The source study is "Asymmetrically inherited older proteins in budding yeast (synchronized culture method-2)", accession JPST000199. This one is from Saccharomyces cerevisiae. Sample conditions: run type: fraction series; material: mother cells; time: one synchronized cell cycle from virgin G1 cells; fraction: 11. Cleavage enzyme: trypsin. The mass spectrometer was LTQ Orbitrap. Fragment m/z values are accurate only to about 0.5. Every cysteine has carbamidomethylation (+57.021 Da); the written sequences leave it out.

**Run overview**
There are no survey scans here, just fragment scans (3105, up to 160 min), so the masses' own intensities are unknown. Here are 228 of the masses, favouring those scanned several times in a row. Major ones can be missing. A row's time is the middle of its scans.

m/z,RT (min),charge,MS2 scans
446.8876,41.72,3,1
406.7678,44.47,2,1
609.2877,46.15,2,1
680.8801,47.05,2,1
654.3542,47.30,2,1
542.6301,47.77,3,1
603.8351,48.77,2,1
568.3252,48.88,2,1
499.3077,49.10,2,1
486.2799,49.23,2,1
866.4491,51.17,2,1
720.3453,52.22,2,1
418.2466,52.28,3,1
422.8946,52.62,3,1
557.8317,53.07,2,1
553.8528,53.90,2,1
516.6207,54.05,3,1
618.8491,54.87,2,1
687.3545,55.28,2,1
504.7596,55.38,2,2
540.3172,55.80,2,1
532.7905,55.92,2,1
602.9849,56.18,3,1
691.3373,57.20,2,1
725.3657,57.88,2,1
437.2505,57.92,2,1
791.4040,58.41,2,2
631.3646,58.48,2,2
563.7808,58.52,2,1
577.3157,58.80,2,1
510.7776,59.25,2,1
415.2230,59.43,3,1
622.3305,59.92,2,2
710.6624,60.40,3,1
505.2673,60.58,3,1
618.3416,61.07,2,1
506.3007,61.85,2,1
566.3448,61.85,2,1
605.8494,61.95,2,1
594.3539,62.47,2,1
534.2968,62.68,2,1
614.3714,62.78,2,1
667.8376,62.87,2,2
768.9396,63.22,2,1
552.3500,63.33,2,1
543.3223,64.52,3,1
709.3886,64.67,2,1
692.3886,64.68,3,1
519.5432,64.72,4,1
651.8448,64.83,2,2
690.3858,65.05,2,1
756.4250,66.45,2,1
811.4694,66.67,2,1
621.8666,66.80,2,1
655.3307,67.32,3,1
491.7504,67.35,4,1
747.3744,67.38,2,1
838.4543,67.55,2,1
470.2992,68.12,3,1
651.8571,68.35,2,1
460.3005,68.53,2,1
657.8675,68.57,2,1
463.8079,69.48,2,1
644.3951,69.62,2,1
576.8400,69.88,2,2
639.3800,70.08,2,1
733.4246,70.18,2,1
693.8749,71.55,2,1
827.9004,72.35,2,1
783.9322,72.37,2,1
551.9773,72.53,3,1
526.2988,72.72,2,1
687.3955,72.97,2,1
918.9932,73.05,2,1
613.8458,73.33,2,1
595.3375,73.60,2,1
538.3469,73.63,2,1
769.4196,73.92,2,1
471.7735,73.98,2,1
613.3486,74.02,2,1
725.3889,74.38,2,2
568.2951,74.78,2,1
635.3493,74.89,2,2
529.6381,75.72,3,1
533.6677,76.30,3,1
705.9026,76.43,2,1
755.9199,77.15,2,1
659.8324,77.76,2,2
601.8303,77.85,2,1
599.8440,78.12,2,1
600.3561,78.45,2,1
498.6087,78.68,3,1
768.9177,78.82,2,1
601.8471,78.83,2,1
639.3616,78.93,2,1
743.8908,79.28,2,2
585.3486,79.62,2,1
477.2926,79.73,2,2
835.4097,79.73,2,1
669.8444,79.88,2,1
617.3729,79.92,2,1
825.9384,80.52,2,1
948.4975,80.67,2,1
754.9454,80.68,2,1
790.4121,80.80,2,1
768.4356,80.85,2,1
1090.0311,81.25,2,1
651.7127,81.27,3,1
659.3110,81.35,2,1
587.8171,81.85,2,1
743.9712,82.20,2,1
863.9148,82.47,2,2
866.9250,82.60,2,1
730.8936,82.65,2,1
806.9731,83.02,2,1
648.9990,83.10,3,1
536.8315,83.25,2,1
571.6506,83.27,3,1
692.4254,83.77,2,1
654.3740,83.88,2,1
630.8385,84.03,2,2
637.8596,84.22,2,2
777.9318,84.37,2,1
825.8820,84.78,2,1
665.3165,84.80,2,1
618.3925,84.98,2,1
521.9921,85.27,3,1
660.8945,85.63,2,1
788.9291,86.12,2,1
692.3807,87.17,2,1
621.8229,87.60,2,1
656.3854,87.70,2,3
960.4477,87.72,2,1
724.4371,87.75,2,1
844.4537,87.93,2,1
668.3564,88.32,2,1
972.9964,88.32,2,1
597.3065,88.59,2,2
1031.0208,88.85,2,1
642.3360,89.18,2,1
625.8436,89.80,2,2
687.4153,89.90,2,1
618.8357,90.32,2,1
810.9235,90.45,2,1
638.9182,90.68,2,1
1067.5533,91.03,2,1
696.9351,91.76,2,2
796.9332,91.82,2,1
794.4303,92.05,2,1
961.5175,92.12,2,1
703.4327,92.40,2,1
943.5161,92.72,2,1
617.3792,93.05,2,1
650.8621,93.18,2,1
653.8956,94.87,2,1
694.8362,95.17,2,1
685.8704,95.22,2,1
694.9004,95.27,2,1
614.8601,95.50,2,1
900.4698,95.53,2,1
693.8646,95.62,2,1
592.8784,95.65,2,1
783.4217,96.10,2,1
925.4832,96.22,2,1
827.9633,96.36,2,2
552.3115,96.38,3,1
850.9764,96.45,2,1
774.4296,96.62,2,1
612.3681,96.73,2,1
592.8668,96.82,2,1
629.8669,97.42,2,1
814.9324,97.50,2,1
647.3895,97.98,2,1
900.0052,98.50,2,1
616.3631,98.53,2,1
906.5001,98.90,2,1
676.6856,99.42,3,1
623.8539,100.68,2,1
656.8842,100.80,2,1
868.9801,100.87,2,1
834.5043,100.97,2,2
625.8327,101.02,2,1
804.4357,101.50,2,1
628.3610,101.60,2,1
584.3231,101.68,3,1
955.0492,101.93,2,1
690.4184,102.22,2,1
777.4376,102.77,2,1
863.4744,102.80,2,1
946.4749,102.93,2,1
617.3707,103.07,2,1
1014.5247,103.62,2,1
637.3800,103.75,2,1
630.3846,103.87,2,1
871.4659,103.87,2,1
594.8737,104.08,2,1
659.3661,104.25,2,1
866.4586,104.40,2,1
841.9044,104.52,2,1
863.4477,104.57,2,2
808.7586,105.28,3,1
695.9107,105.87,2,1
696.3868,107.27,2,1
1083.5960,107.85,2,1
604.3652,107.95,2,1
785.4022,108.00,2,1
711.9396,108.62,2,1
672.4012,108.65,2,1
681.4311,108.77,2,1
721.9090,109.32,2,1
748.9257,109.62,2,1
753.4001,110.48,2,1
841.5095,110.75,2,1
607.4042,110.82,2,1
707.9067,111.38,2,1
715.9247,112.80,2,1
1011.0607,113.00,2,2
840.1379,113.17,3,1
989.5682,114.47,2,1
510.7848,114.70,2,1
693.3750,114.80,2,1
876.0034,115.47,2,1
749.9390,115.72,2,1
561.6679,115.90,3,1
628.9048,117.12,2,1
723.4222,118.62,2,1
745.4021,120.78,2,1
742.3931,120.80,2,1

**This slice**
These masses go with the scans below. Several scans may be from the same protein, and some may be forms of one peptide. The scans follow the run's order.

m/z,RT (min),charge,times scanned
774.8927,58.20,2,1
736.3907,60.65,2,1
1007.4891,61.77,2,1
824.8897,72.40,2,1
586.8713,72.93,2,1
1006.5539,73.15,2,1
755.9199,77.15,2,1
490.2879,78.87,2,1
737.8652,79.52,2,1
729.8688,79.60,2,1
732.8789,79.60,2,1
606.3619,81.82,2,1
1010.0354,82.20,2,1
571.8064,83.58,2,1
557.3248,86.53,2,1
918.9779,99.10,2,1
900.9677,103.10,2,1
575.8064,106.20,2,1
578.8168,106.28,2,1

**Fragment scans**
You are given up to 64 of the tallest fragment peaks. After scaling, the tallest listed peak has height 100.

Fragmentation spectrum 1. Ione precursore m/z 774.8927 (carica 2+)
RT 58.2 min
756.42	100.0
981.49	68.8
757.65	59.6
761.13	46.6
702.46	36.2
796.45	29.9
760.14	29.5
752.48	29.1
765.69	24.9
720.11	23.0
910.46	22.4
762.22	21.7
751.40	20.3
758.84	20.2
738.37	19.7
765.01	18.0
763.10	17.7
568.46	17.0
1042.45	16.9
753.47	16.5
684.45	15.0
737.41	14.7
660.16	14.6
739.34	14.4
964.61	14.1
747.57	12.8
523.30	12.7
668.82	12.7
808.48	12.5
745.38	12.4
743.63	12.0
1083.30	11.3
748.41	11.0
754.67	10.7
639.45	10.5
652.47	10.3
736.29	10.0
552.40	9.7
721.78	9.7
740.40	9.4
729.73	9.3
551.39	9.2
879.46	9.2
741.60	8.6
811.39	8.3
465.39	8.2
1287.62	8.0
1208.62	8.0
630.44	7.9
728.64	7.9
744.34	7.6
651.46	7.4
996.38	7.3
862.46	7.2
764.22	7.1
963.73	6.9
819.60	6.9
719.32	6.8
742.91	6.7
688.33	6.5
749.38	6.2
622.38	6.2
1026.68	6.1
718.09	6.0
Fragment annotation: {"y9+": 981.49, "y7+": 796.45, "y8+": 910.46, "b5+": 568.46, "y6+": 739.34, "y4+": 523.30, "y12++": 668.82, "b6+": 639.45, "y5+": 652.47, "b5-NH3+": 551.39, "b9-H2O+": 879.46, "b12+": 1287.62, "y11+": 1208.62, "b6-NH3+": 622.38, "b10+": 1026.68}
Peptide matches:
1. VIQNIANGSENFSR | 99%
Protein: Inhibitory regulator protein IRA2 (IRA2, P19158)

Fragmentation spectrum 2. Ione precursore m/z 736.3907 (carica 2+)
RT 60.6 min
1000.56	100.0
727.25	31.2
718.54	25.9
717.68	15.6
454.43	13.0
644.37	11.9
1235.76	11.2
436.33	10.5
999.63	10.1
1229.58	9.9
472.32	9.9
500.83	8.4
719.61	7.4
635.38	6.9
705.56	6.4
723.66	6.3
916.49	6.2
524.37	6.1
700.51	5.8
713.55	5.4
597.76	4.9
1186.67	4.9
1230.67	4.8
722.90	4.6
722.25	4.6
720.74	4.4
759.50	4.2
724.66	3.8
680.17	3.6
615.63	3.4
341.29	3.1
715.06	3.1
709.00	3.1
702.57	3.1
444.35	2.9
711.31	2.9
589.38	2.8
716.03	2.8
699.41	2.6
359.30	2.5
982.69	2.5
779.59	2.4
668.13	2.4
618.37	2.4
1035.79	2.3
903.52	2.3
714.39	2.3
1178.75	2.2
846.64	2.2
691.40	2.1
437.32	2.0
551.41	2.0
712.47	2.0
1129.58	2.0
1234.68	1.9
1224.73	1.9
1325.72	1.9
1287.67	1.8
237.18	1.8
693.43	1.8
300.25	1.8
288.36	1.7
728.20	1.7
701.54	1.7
Fragment annotation: no assignments
Peptide matches: unassigned

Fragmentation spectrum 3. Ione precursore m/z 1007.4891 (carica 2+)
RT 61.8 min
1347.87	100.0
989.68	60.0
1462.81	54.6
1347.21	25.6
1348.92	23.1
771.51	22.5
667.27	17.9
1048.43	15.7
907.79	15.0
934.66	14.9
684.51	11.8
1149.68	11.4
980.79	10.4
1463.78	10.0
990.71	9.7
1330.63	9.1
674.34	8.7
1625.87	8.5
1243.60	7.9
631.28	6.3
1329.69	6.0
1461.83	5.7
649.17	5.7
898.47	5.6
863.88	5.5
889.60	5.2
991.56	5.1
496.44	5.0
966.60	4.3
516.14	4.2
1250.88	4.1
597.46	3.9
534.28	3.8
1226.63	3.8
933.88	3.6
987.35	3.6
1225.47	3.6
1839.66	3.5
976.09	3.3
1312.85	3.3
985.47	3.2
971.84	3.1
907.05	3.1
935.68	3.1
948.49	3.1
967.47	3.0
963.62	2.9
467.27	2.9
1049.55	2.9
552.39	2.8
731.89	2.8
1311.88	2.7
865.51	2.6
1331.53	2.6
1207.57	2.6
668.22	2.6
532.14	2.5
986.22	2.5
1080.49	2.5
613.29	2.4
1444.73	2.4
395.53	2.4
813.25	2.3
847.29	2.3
Fragment annotation: {"y12+": 1347.87, "y13+": 1462.81, "y12+ isotope": 1348.92, "y7+": 771.51, "b6+": 667.27, "y9+": 1048.43, "y16++": 907.79, "y8+": 934.66, "y6+": 684.51, "y10+": 1149.68, "y13+ isotope": 1463.78, "b12+": 1330.63, "y12++": 674.34, "y14+": 1625.87, "b11+": 1243.60, "y12-H2O+": 1329.69, "y4+": 496.44, "b9+": 966.60, "y5+": 597.46, "b5-H2O+": 534.28, "b11-NH3+": 1226.63, "y8+ isotope": 935.68, "b9-H2O+": 948.49, "b9+ isotope": 967.47, "y9+ isotope": 1049.55, "b5+": 552.39, "y13++": 731.89, "b8+": 865.51, "b12+ isotope": 1331.53, "b6+ isotope": 668.22, "b10+": 1080.49, "y13-H2O+": 1444.73}
Peptide matches:
1. VTSTYDPTTNYSSTTTLR[Label:13C(6)] | 99%
Protein: Phosphatidylinositol 4,5-bisphosphate 5-phosphatase INP54 (INP54, Q08227)

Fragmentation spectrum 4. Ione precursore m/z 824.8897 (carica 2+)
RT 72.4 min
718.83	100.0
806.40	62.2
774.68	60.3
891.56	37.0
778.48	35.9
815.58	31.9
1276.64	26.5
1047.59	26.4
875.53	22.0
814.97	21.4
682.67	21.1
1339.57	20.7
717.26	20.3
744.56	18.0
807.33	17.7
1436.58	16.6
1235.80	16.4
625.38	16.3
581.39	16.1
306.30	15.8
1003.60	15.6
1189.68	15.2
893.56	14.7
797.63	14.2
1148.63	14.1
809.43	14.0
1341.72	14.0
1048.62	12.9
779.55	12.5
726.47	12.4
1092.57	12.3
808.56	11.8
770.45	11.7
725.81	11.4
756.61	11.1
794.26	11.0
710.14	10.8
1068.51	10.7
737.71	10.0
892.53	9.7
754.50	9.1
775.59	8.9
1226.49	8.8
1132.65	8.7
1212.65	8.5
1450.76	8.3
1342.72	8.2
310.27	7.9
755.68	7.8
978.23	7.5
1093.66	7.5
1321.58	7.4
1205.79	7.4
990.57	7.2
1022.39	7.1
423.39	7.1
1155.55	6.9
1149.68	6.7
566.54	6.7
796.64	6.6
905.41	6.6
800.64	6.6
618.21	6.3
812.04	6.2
Fragment annotation: {"y12++": 718.83, "parent-H2O++": 815.58, "y11+": 1276.64, "y7+": 875.53, "b12+": 1339.57, "y6+": 744.56, "y12+": 1436.58, "y5+": 581.39, "y8+": 1003.60, "y10+": 1189.68, "y6-H2O+": 726.47, "b9+": 1068.51, "b11+": 1226.49, "y9+": 1132.65, "y2+": 310.27, "b12-H2O+": 1321.58, "y3+": 423.39, "b10+": 1155.55, "b8+": 905.41}
Peptide matches:
1. LVCSGEQMYSAIYK | 99%
Protein: EKC/KEOPS complex subunit CGI121 (CGI121, Q03705)

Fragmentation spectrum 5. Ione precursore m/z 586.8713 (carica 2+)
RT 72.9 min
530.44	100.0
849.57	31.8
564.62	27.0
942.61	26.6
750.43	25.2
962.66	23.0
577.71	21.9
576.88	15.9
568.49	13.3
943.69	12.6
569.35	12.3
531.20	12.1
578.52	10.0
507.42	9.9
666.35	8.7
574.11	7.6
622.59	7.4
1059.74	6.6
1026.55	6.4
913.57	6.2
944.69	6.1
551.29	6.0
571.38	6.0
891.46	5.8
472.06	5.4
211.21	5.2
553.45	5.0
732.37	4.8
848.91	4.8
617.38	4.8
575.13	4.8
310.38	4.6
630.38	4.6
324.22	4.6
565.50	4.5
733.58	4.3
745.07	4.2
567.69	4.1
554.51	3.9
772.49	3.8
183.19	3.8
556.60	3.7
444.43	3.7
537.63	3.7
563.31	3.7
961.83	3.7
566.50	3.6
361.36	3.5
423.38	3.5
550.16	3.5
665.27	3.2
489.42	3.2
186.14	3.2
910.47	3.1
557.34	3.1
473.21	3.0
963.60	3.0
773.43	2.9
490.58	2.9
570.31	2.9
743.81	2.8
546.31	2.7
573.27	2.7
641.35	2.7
Fragment annotation: {"y9++": 530.44, "y7+": 849.57, "y6+": 750.43, "y8+": 962.66, "parent-H2O++": 577.71, "y4+": 507.42, "b6+": 666.35, "y9+": 1059.74, "b5+": 551.29, "b2+": 211.21, "b3+": 324.22, "a2+": 183.19, "y3-H2O+": 361.36, "b4+": 423.38, "y4-H2O+": 489.42, "y8+ isotope": 963.60}
Peptide matches:
1. IPIVQDQLIK[Label:13C(6)] | 99%
Protein: Heat shock protein 70 homolog LHS1 (LHS1, P36016)

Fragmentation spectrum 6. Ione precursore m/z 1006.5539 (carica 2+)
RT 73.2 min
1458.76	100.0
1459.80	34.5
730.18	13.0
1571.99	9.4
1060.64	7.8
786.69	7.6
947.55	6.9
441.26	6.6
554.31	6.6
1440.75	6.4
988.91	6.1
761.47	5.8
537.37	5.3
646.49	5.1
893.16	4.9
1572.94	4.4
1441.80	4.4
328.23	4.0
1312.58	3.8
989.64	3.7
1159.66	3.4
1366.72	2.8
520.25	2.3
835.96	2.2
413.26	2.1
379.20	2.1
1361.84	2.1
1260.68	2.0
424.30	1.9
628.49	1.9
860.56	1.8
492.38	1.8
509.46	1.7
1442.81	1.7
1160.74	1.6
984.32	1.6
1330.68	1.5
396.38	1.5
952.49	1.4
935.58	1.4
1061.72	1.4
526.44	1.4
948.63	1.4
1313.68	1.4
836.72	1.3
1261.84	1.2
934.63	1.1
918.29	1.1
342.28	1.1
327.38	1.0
Fragment annotation: {"y13+": 1458.76, "y13+ isotope": 1459.80, "y13++": 730.18, "y14+": 1571.99, "y9+": 1060.64, "y14++": 786.69, "y8+": 947.55, "b4+": 441.26, "b5+": 554.31, "y13-H2O+": 1440.75, "y6+": 761.47, "b5-NH3+": 537.37, "y5+": 646.49, "y16++": 893.16, "y14+ isotope": 1572.94, "y10+": 1159.66, "b13+": 1366.72, "y15++": 835.96, "a4+": 413.26, "y12+": 1361.84, "y11+": 1260.68, "y10+ isotope": 1160.74, "y9+ isotope": 1061.72, "y8+ isotope": 948.63, "y11+ isotope": 1261.84}
Peptide matches:
1. INNVIPTTVLSVDEQNKK | 99%
Protein: rRNA biogenesis protein RRP5 (RRP5, Q05022)

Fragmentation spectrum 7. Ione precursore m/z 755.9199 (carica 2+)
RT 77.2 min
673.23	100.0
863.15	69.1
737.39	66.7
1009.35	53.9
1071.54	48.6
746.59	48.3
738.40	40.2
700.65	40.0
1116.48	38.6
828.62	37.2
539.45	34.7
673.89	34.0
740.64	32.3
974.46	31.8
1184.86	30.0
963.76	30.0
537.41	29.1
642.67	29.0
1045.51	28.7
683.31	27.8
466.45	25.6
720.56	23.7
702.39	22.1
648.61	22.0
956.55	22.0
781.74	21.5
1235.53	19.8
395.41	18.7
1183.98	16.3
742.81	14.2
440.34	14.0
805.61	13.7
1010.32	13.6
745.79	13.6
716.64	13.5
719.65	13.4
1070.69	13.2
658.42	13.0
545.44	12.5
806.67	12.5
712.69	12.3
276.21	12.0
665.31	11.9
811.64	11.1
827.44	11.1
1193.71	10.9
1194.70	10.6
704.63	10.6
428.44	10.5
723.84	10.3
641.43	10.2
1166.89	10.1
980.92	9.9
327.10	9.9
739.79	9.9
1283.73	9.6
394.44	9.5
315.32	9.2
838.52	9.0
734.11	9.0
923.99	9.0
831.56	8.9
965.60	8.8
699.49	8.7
Fragment annotation: {"y10+": 1071.54, "parent-H2O++": 746.59, "y6+": 700.65, "b12+": 1116.48, "y8+": 828.62, "b8+": 740.64, "b10+": 974.46, "y11+": 1184.86, "y5+": 537.41, "y12++": 642.67, "b11+": 1045.51, "b7+": 683.31, "y4+": 466.45, "y9+ or b10-H2O+": 956.55, "y3+": 395.41, "b5+": 440.34, "b7-H2O+": 665.31, "b4+": 327.10, "y12+": 1283.73}
Peptide matches:
1. GAVVIDQGAYAALTR[Label:13C(6)] | 99%
Protein: Glutamate 5-kinase (PRO1, P32264)

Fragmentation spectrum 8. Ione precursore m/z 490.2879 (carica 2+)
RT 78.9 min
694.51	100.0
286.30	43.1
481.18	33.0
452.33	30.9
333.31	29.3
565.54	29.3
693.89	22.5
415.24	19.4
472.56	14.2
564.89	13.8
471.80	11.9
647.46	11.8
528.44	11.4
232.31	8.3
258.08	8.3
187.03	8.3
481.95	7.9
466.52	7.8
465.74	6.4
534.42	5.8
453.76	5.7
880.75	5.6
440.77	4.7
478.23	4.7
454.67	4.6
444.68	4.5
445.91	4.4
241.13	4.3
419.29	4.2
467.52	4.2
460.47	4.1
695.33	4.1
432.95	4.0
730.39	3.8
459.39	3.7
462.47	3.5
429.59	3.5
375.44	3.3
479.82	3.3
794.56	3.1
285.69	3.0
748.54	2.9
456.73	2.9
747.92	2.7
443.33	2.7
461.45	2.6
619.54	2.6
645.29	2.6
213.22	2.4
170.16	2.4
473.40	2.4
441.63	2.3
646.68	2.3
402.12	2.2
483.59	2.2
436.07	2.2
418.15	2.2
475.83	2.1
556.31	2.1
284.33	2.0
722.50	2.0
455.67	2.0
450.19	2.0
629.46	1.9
Fragment annotation: {"parent-H2O++": 481.18, "y4+": 565.54, "b4+": 415.24, "y6+": 794.56}
Peptide matches:
1. NATKYKVR | 95%
Protein: Homothallic switching endonuclease (HO, P09932)

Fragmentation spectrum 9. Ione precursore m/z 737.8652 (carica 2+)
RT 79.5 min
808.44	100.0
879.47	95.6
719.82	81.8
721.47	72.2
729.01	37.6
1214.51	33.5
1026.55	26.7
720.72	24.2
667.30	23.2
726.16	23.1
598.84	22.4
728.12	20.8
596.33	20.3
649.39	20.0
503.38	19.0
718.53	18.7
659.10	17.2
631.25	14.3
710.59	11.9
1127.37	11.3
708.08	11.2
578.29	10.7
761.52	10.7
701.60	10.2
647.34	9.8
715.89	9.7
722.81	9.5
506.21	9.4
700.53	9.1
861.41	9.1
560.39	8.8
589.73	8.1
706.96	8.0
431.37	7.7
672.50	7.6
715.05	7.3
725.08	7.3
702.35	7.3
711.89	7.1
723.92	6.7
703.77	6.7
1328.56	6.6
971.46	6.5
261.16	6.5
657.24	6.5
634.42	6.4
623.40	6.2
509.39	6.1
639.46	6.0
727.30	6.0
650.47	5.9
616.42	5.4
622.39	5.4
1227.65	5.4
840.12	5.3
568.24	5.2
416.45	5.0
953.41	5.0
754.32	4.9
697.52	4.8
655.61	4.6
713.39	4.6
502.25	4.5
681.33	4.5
Fragment annotation: {"y7+": 808.44, "y8+": 879.47, "y6+": 721.47, "parent-H2O++": 729.01, "y11+": 1214.51, "y9+": 1026.55, "b6+": 667.30, "y11-H2O++": 598.84, "b5+": 596.33, "b6-H2O+": 649.39, "y10+": 1127.37, "b5-H2O+": 578.29, "y8-H2O+": 861.41, "b12+": 1328.56, "b2+": 261.16, "y4+": 509.39, "a6+": 639.46, "b6-H2O+ isotope": 650.47, "b11+": 1227.65, "a5+": 568.24, "b7+": 754.32, "y12++": 681.33}
Peptide matches:
1. IFSTFASPDNFTK | 99%
Protein: U3 small nucleolar RNA-associated protein 20 (UTP20, P35194)

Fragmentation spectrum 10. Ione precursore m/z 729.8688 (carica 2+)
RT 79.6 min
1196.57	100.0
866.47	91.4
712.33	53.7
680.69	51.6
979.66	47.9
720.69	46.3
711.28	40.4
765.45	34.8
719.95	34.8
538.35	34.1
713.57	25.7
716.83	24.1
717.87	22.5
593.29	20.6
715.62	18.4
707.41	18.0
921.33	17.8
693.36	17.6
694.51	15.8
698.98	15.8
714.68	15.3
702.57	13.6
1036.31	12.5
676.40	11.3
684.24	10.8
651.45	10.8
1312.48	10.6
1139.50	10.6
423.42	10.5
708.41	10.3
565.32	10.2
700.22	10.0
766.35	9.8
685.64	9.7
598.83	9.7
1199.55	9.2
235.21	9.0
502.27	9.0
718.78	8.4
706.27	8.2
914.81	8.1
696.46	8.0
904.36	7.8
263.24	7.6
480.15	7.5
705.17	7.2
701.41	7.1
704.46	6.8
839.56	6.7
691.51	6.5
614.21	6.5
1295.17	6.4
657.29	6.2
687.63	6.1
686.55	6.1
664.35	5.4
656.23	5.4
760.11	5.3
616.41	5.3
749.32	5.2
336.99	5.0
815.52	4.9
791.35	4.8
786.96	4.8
Fragment annotation: {"y10+": 1196.57, "y7+": 866.47, "y11++": 680.69, "y8+": 979.66, "parent-H2O++": 720.69, "y6+": 765.45, "y4+": 538.35, "b5+": 593.29, "b8+": 921.33, "b6-H2O+": 676.40, "y5+": 651.45, "y9+": 1139.50, "y3+": 423.42, "a5+": 565.32, "y6+ isotope": 766.35, "y10++": 598.83, "b10+": 1199.55, "a2+": 235.21, "b8-NH3+": 904.36, "b2+": 263.24, "b4+": 480.15, "b7-NH3+": 791.35}
Peptide matches:
1. VYGCITNIDYLK | 99%
Protein: Urea amidolyase (DUR1,2, P32528)

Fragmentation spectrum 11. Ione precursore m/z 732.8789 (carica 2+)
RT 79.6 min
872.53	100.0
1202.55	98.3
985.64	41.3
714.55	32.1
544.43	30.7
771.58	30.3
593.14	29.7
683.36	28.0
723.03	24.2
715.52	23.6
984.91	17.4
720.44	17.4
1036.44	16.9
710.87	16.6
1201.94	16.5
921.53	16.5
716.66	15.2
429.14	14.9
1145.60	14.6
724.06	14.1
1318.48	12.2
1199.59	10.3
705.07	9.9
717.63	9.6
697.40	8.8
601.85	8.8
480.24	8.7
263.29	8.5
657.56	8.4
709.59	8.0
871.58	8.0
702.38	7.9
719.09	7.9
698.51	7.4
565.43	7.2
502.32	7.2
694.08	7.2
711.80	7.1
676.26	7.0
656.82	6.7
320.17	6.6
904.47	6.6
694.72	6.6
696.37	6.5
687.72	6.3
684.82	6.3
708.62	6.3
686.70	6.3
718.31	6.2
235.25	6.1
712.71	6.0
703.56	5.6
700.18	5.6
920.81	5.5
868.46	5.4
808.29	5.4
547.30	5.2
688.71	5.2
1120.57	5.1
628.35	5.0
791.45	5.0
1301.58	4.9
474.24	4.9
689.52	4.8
Relative to scan 10, the neutral mass is about 6.02 Da heavier. The peaks in common include that scan's b2+, b4+, b8+ and b10+. Moved by the same mass: that scan's y3+ to 429.14, y4+ to 544.43, y5+ to 657.56, y6+ to 771.58, y7+ to 872.53.
Fragment annotation: {"y7+": 872.53, "y10+": 1202.55, "y8+": 985.64, "y4+": 544.43, "y6+": 771.58, "b5+ or y10-H2O++": 593.14, "y11++": 683.36, "b9+": 1036.44, "b8+": 921.53, "y3+": 429.14, "y9+": 1145.60, "b10+": 1199.59, "y10++": 601.85, "b4+": 480.24, "b2+": 263.29, "y5+": 657.56, "a5+": 565.43, "b6-H2O+": 676.26, "b3+": 320.17, "b8-NH3+": 904.47, "a2+": 235.25, "b7+": 808.29, "b7-NH3+": 791.45}
Peptide matches:
1. VYGCITNIDYLK[Label:13C(6)] | 99%
Protein: Urea amidolyase (DUR1,2, P32528)

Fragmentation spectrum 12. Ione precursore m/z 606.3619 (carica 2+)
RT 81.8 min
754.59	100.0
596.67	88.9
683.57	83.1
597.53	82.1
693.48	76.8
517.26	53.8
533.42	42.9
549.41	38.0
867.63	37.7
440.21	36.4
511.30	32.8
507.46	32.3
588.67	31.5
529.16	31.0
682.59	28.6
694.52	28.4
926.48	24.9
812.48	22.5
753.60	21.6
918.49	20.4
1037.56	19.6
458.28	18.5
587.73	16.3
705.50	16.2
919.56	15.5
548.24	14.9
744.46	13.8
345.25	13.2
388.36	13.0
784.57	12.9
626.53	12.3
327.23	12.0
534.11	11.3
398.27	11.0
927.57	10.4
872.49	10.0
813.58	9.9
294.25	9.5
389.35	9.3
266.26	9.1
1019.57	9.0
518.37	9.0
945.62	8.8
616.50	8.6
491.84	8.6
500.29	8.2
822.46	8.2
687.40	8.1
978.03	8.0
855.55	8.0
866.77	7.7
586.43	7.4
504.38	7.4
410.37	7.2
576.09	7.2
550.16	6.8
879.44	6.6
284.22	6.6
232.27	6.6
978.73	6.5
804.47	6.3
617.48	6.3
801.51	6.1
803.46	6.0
Fragment annotation: no assignments
Peptide matches: unassigned

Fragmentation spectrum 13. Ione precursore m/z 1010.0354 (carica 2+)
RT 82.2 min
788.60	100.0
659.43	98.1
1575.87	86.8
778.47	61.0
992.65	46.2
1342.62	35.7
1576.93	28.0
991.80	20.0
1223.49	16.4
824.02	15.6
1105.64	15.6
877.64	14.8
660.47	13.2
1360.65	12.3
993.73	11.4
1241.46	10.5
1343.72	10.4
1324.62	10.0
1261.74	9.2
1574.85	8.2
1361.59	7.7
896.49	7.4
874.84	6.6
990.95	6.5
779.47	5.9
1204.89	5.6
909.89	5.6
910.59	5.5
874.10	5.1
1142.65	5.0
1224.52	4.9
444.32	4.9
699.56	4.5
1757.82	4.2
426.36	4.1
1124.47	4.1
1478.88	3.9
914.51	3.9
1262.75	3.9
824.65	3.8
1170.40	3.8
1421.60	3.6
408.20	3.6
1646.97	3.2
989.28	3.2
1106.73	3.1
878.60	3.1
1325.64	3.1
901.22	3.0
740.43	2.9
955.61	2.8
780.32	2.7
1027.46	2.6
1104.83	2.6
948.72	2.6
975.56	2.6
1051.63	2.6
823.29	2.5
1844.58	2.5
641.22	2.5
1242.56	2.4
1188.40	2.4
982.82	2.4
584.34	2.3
Fragment annotation: {"y15++": 788.60, "y15+": 1575.87, "y7+": 778.47, "y9+": 992.65, "y15+ isotope": 1576.93, "b13-H2O+": 1223.49, "y16++": 824.02, "y10+": 1105.64, "y8+": 877.64, "y9+ isotope": 993.73, "b13+": 1241.46, "y12+": 1261.74, "b10-H2O+": 896.49, "y7+ isotope": 779.47, "b12+": 1142.65, "b13-H2O+ isotope": 1224.52, "b5+": 444.32, "b5-H2O+": 426.36, "b12-H2O+": 1124.47, "y14+": 1478.88, "b10+": 914.51, "y12+ isotope": 1262.75, "y16+": 1646.97, "y10+ isotope": 1106.73, "y8+ isotope": 878.60, "b8-H2O+": 740.43, "b11+": 1027.46, "y9-NH3+": 975.56, "b13+ isotope": 1242.56}
Peptide matches:
1. VTATAPGCGVIDVLPNSVSR[Label:13C(6)] | 95%
Protein: Phosphatidylinositol 4-kinase STT4 (STT4, P37297)

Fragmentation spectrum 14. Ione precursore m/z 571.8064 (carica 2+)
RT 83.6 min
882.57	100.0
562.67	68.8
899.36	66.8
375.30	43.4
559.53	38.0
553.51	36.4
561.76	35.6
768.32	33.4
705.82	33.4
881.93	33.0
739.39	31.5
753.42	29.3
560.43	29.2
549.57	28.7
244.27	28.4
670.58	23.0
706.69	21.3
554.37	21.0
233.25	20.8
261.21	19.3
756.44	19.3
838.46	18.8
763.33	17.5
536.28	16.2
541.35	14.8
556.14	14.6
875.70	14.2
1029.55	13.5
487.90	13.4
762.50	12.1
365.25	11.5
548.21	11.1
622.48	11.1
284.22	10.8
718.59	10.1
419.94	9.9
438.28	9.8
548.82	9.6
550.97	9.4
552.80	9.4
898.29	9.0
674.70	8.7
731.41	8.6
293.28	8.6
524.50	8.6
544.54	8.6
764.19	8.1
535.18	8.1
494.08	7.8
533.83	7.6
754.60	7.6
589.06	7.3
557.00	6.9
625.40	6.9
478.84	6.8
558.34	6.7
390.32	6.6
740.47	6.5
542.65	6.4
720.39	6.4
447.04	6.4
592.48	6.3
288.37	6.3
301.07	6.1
Fragment annotation: {"y7+": 882.57, "parent-H2O++": 562.67, "y6+": 753.42, "a2+": 233.25, "b2+": 261.21, "y8+": 1029.55, "b6+": 762.50, "y5+": 622.48, "y6+ isotope": 754.60, "b3+": 390.32}
Peptide matches:
1. IFEMQLMPK[Label:13C(6)] | 99%
Protein: 20S rRNA accumulation protein 4 (TSR4, P25040)

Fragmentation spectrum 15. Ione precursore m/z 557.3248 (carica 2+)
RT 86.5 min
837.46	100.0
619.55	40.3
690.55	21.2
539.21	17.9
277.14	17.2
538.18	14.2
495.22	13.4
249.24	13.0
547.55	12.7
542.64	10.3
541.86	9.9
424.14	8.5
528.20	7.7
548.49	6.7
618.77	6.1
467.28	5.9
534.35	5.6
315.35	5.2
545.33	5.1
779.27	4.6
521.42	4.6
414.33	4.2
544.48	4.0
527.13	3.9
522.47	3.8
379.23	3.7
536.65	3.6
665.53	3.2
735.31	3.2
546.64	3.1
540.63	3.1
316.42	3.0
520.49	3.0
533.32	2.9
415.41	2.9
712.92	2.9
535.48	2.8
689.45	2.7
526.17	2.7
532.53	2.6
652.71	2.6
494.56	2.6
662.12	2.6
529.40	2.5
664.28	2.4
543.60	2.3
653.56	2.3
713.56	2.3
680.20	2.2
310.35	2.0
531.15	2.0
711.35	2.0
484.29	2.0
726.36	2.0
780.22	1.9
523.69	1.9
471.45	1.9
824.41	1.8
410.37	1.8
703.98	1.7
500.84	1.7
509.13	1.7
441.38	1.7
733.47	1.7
Fragment annotation: {"y7+": 837.46, "y5+": 619.55, "y6+": 690.55, "b2+": 277.14, "b4+": 495.22, "a2+": 249.24, "b3+": 424.14}
Peptide matches:
1. IYFAPLIDR[Label:13C(6)] | 98%
Protein: E3 ubiquitin-protein ligase TOM1 (TOM1, Q03280)

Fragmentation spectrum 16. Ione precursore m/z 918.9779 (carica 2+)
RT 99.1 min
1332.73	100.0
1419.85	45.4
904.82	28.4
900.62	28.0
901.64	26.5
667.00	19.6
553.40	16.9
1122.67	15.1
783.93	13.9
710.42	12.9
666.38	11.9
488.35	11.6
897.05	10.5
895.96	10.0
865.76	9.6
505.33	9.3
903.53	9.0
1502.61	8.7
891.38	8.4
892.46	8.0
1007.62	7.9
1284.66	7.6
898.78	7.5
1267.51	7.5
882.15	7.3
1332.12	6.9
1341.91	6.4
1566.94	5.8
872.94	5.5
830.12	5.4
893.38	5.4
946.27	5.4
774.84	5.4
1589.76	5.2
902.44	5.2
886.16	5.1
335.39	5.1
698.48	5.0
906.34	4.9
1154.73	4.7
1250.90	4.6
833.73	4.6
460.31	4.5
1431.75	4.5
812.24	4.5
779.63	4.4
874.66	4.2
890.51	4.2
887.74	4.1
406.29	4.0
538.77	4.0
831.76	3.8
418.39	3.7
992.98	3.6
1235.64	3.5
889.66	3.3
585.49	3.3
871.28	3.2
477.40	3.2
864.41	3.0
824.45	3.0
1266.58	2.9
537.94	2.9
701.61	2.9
Fragment annotation: {"y12+": 1332.73, "y13+": 1419.85, "y12++": 667.00, "y5+": 553.40, "y10+": 1122.67, "y14++": 783.93, "y13++": 710.42, "y6+": 666.38, "b5-NH3+": 488.35, "b5+": 505.33, "y9+": 1007.62, "b12+": 1284.66, "y14+": 1566.94, "b15+": 1589.76, "y3+": 335.39, "b7-NH3+": 698.48, "b11-NH3+": 1154.73, "y15++": 833.73, "b13+": 1431.75, "y7+": 779.63, "y16++": 890.51, "y4+": 406.29, "b4+": 418.39, "y11+": 1235.64, "a5+": 477.40}
Peptide matches:
1. GNVFSPIDNNIIFASTK | 99%
Protein: Pre-mRNA-splicing factor SNU114 (SNU114, P36048)

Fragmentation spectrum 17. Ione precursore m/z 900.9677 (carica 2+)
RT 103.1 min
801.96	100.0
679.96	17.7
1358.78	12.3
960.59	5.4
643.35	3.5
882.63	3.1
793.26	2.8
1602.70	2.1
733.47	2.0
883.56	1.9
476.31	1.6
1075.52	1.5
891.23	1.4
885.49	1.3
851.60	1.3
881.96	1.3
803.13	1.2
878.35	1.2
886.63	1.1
Fragment annotation: {"y14++": 801.96, "y12++": 679.96, "y12+": 1358.78, "y9+": 960.59, "y14+": 1602.70, "y7+": 733.47, "y4+": 476.31}
Peptide matches:
1. VVPFPWDNLGSLSQNK | 90%
Protein: Cytoplasmic export protein 1 (CEX1, Q12453)

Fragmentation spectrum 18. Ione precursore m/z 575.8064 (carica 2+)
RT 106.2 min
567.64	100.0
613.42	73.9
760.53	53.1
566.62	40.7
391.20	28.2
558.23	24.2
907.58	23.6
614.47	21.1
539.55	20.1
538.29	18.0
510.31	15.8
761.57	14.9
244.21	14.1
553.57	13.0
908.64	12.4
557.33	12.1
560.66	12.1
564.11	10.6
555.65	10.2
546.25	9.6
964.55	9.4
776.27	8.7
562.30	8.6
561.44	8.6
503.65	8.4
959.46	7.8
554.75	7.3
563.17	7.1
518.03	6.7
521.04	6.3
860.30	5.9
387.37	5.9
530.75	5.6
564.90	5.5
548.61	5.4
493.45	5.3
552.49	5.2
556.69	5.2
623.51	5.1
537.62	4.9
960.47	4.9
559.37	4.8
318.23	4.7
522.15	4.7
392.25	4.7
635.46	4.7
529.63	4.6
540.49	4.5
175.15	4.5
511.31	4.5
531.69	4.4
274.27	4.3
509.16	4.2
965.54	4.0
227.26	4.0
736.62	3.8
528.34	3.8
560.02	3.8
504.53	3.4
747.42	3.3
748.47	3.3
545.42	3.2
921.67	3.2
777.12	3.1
Fragment annotation: {"y5+": 613.42, "y6+": 760.53, "parent-H2O++": 566.62, "b3+": 391.20, "y7+": 907.58, "y5+ isotope": 614.47, "b4+": 538.29, "a4+": 510.31, "y6+ isotope": 761.57, "b2+": 244.21, "y7+ isotope": 908.64, "y8+": 964.55, "y3+": 387.37, "b3+ isotope": 392.25, "b5+": 635.46, "y1+": 175.15, "y2+": 274.27, "y8+ isotope": 965.54}
Peptide matches:
1. WGFFPELVR | 99%
Protein: Alkaline ceramidase YDC1 (YDC1, Q02896)

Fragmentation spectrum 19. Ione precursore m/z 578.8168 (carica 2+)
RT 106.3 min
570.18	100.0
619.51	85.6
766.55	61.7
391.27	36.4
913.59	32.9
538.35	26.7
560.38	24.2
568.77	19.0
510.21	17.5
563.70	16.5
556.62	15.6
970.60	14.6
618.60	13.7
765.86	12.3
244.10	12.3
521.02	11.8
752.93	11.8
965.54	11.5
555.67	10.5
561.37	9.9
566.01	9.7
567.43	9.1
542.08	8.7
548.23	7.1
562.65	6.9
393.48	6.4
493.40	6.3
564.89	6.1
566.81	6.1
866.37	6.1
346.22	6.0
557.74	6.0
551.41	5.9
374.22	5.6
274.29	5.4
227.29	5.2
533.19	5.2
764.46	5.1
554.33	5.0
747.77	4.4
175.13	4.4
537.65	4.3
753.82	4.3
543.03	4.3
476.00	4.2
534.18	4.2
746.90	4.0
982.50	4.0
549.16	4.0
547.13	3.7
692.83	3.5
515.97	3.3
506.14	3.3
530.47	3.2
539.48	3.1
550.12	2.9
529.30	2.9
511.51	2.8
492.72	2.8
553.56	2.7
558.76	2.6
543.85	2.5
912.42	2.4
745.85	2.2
Relative to scan 18, the neutral mass is about 6.02 Da heavier. The peaks in common include that scan's b2+, b3+ and b4+. Shifted by that mass: scan 18's y3+ to 393.48, y5+ to 619.51, y6+ to 766.55, y7+ to 913.59, y8+ to 970.60.
Fragment annotation: {"parent-H2O++": 570.18, "y5+": 619.51, "y6+": 766.55, "b3+": 391.27, "y7+": 913.59, "b4+": 538.35, "y8+": 970.60, "b2+": 244.10, "y3+": 393.48, "b6+": 764.46, "b4+ isotope": 539.48}
Peptide matches:
1. WGFFPELVR[Label:13C(6)] | 99%
Protein: Alkaline ceramidase YDC1 (YDC1, Q02896)

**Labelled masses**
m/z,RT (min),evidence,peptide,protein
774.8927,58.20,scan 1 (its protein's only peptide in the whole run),VIQNIANGSENFSR,IRA2 (rests on one peptide)
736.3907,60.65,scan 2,not assigned,-
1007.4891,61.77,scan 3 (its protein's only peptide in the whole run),VTSTYDPTTNYSSTTTLR[Label:13C(6)],INP54 (rests on one peptide)
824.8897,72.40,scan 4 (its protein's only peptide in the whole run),LVCSGEQMYSAIYK,CGI121 (rests on one peptide)
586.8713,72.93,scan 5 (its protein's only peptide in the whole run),IPIVQDQLIK[Label:13C(6)],LHS1 (rests on one peptide)
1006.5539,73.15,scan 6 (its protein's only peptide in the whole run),INNVIPTTVLSVDEQNKK,RRP5 (rests on one peptide)
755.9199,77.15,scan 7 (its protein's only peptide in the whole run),GAVVIDQGAYAALTR[Label:13C(6)],PRO1 (rests on one peptide)
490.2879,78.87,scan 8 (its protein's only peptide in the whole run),NATKYKVR,HO (rests on one peptide)
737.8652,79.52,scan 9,IFSTFASPDNFTK,UTP20
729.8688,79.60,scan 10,VYGCITNIDYLK,"DUR1,2"
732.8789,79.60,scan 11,VYGCITNIDYLK[Label:13C(6)],"DUR1,2"
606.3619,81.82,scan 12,not assigned,-
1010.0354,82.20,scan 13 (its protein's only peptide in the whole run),VTATAPGCGVIDVLPNSVSR[Label:13C(6)],STT4 (rests on one peptide)
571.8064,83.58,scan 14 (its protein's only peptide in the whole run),IFEMQLMPK[Label:13C(6)],TSR4 (rests on one peptide)
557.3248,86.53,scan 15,IYFAPLIDR[Label:13C(6)],TOM1
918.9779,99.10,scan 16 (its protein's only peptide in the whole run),GNVFSPIDNNIIFASTK,SNU114 (rests on one peptide)
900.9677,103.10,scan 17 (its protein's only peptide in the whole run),VVPFPWDNLGSLSQNK,CEX1 (rests on one peptide)
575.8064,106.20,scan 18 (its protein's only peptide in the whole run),WGFFPELVR,YDC1 (rests on one peptide)
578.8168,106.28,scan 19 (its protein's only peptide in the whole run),WGFFPELVR[Label:13C(6)],YDC1 (rests on one peptide)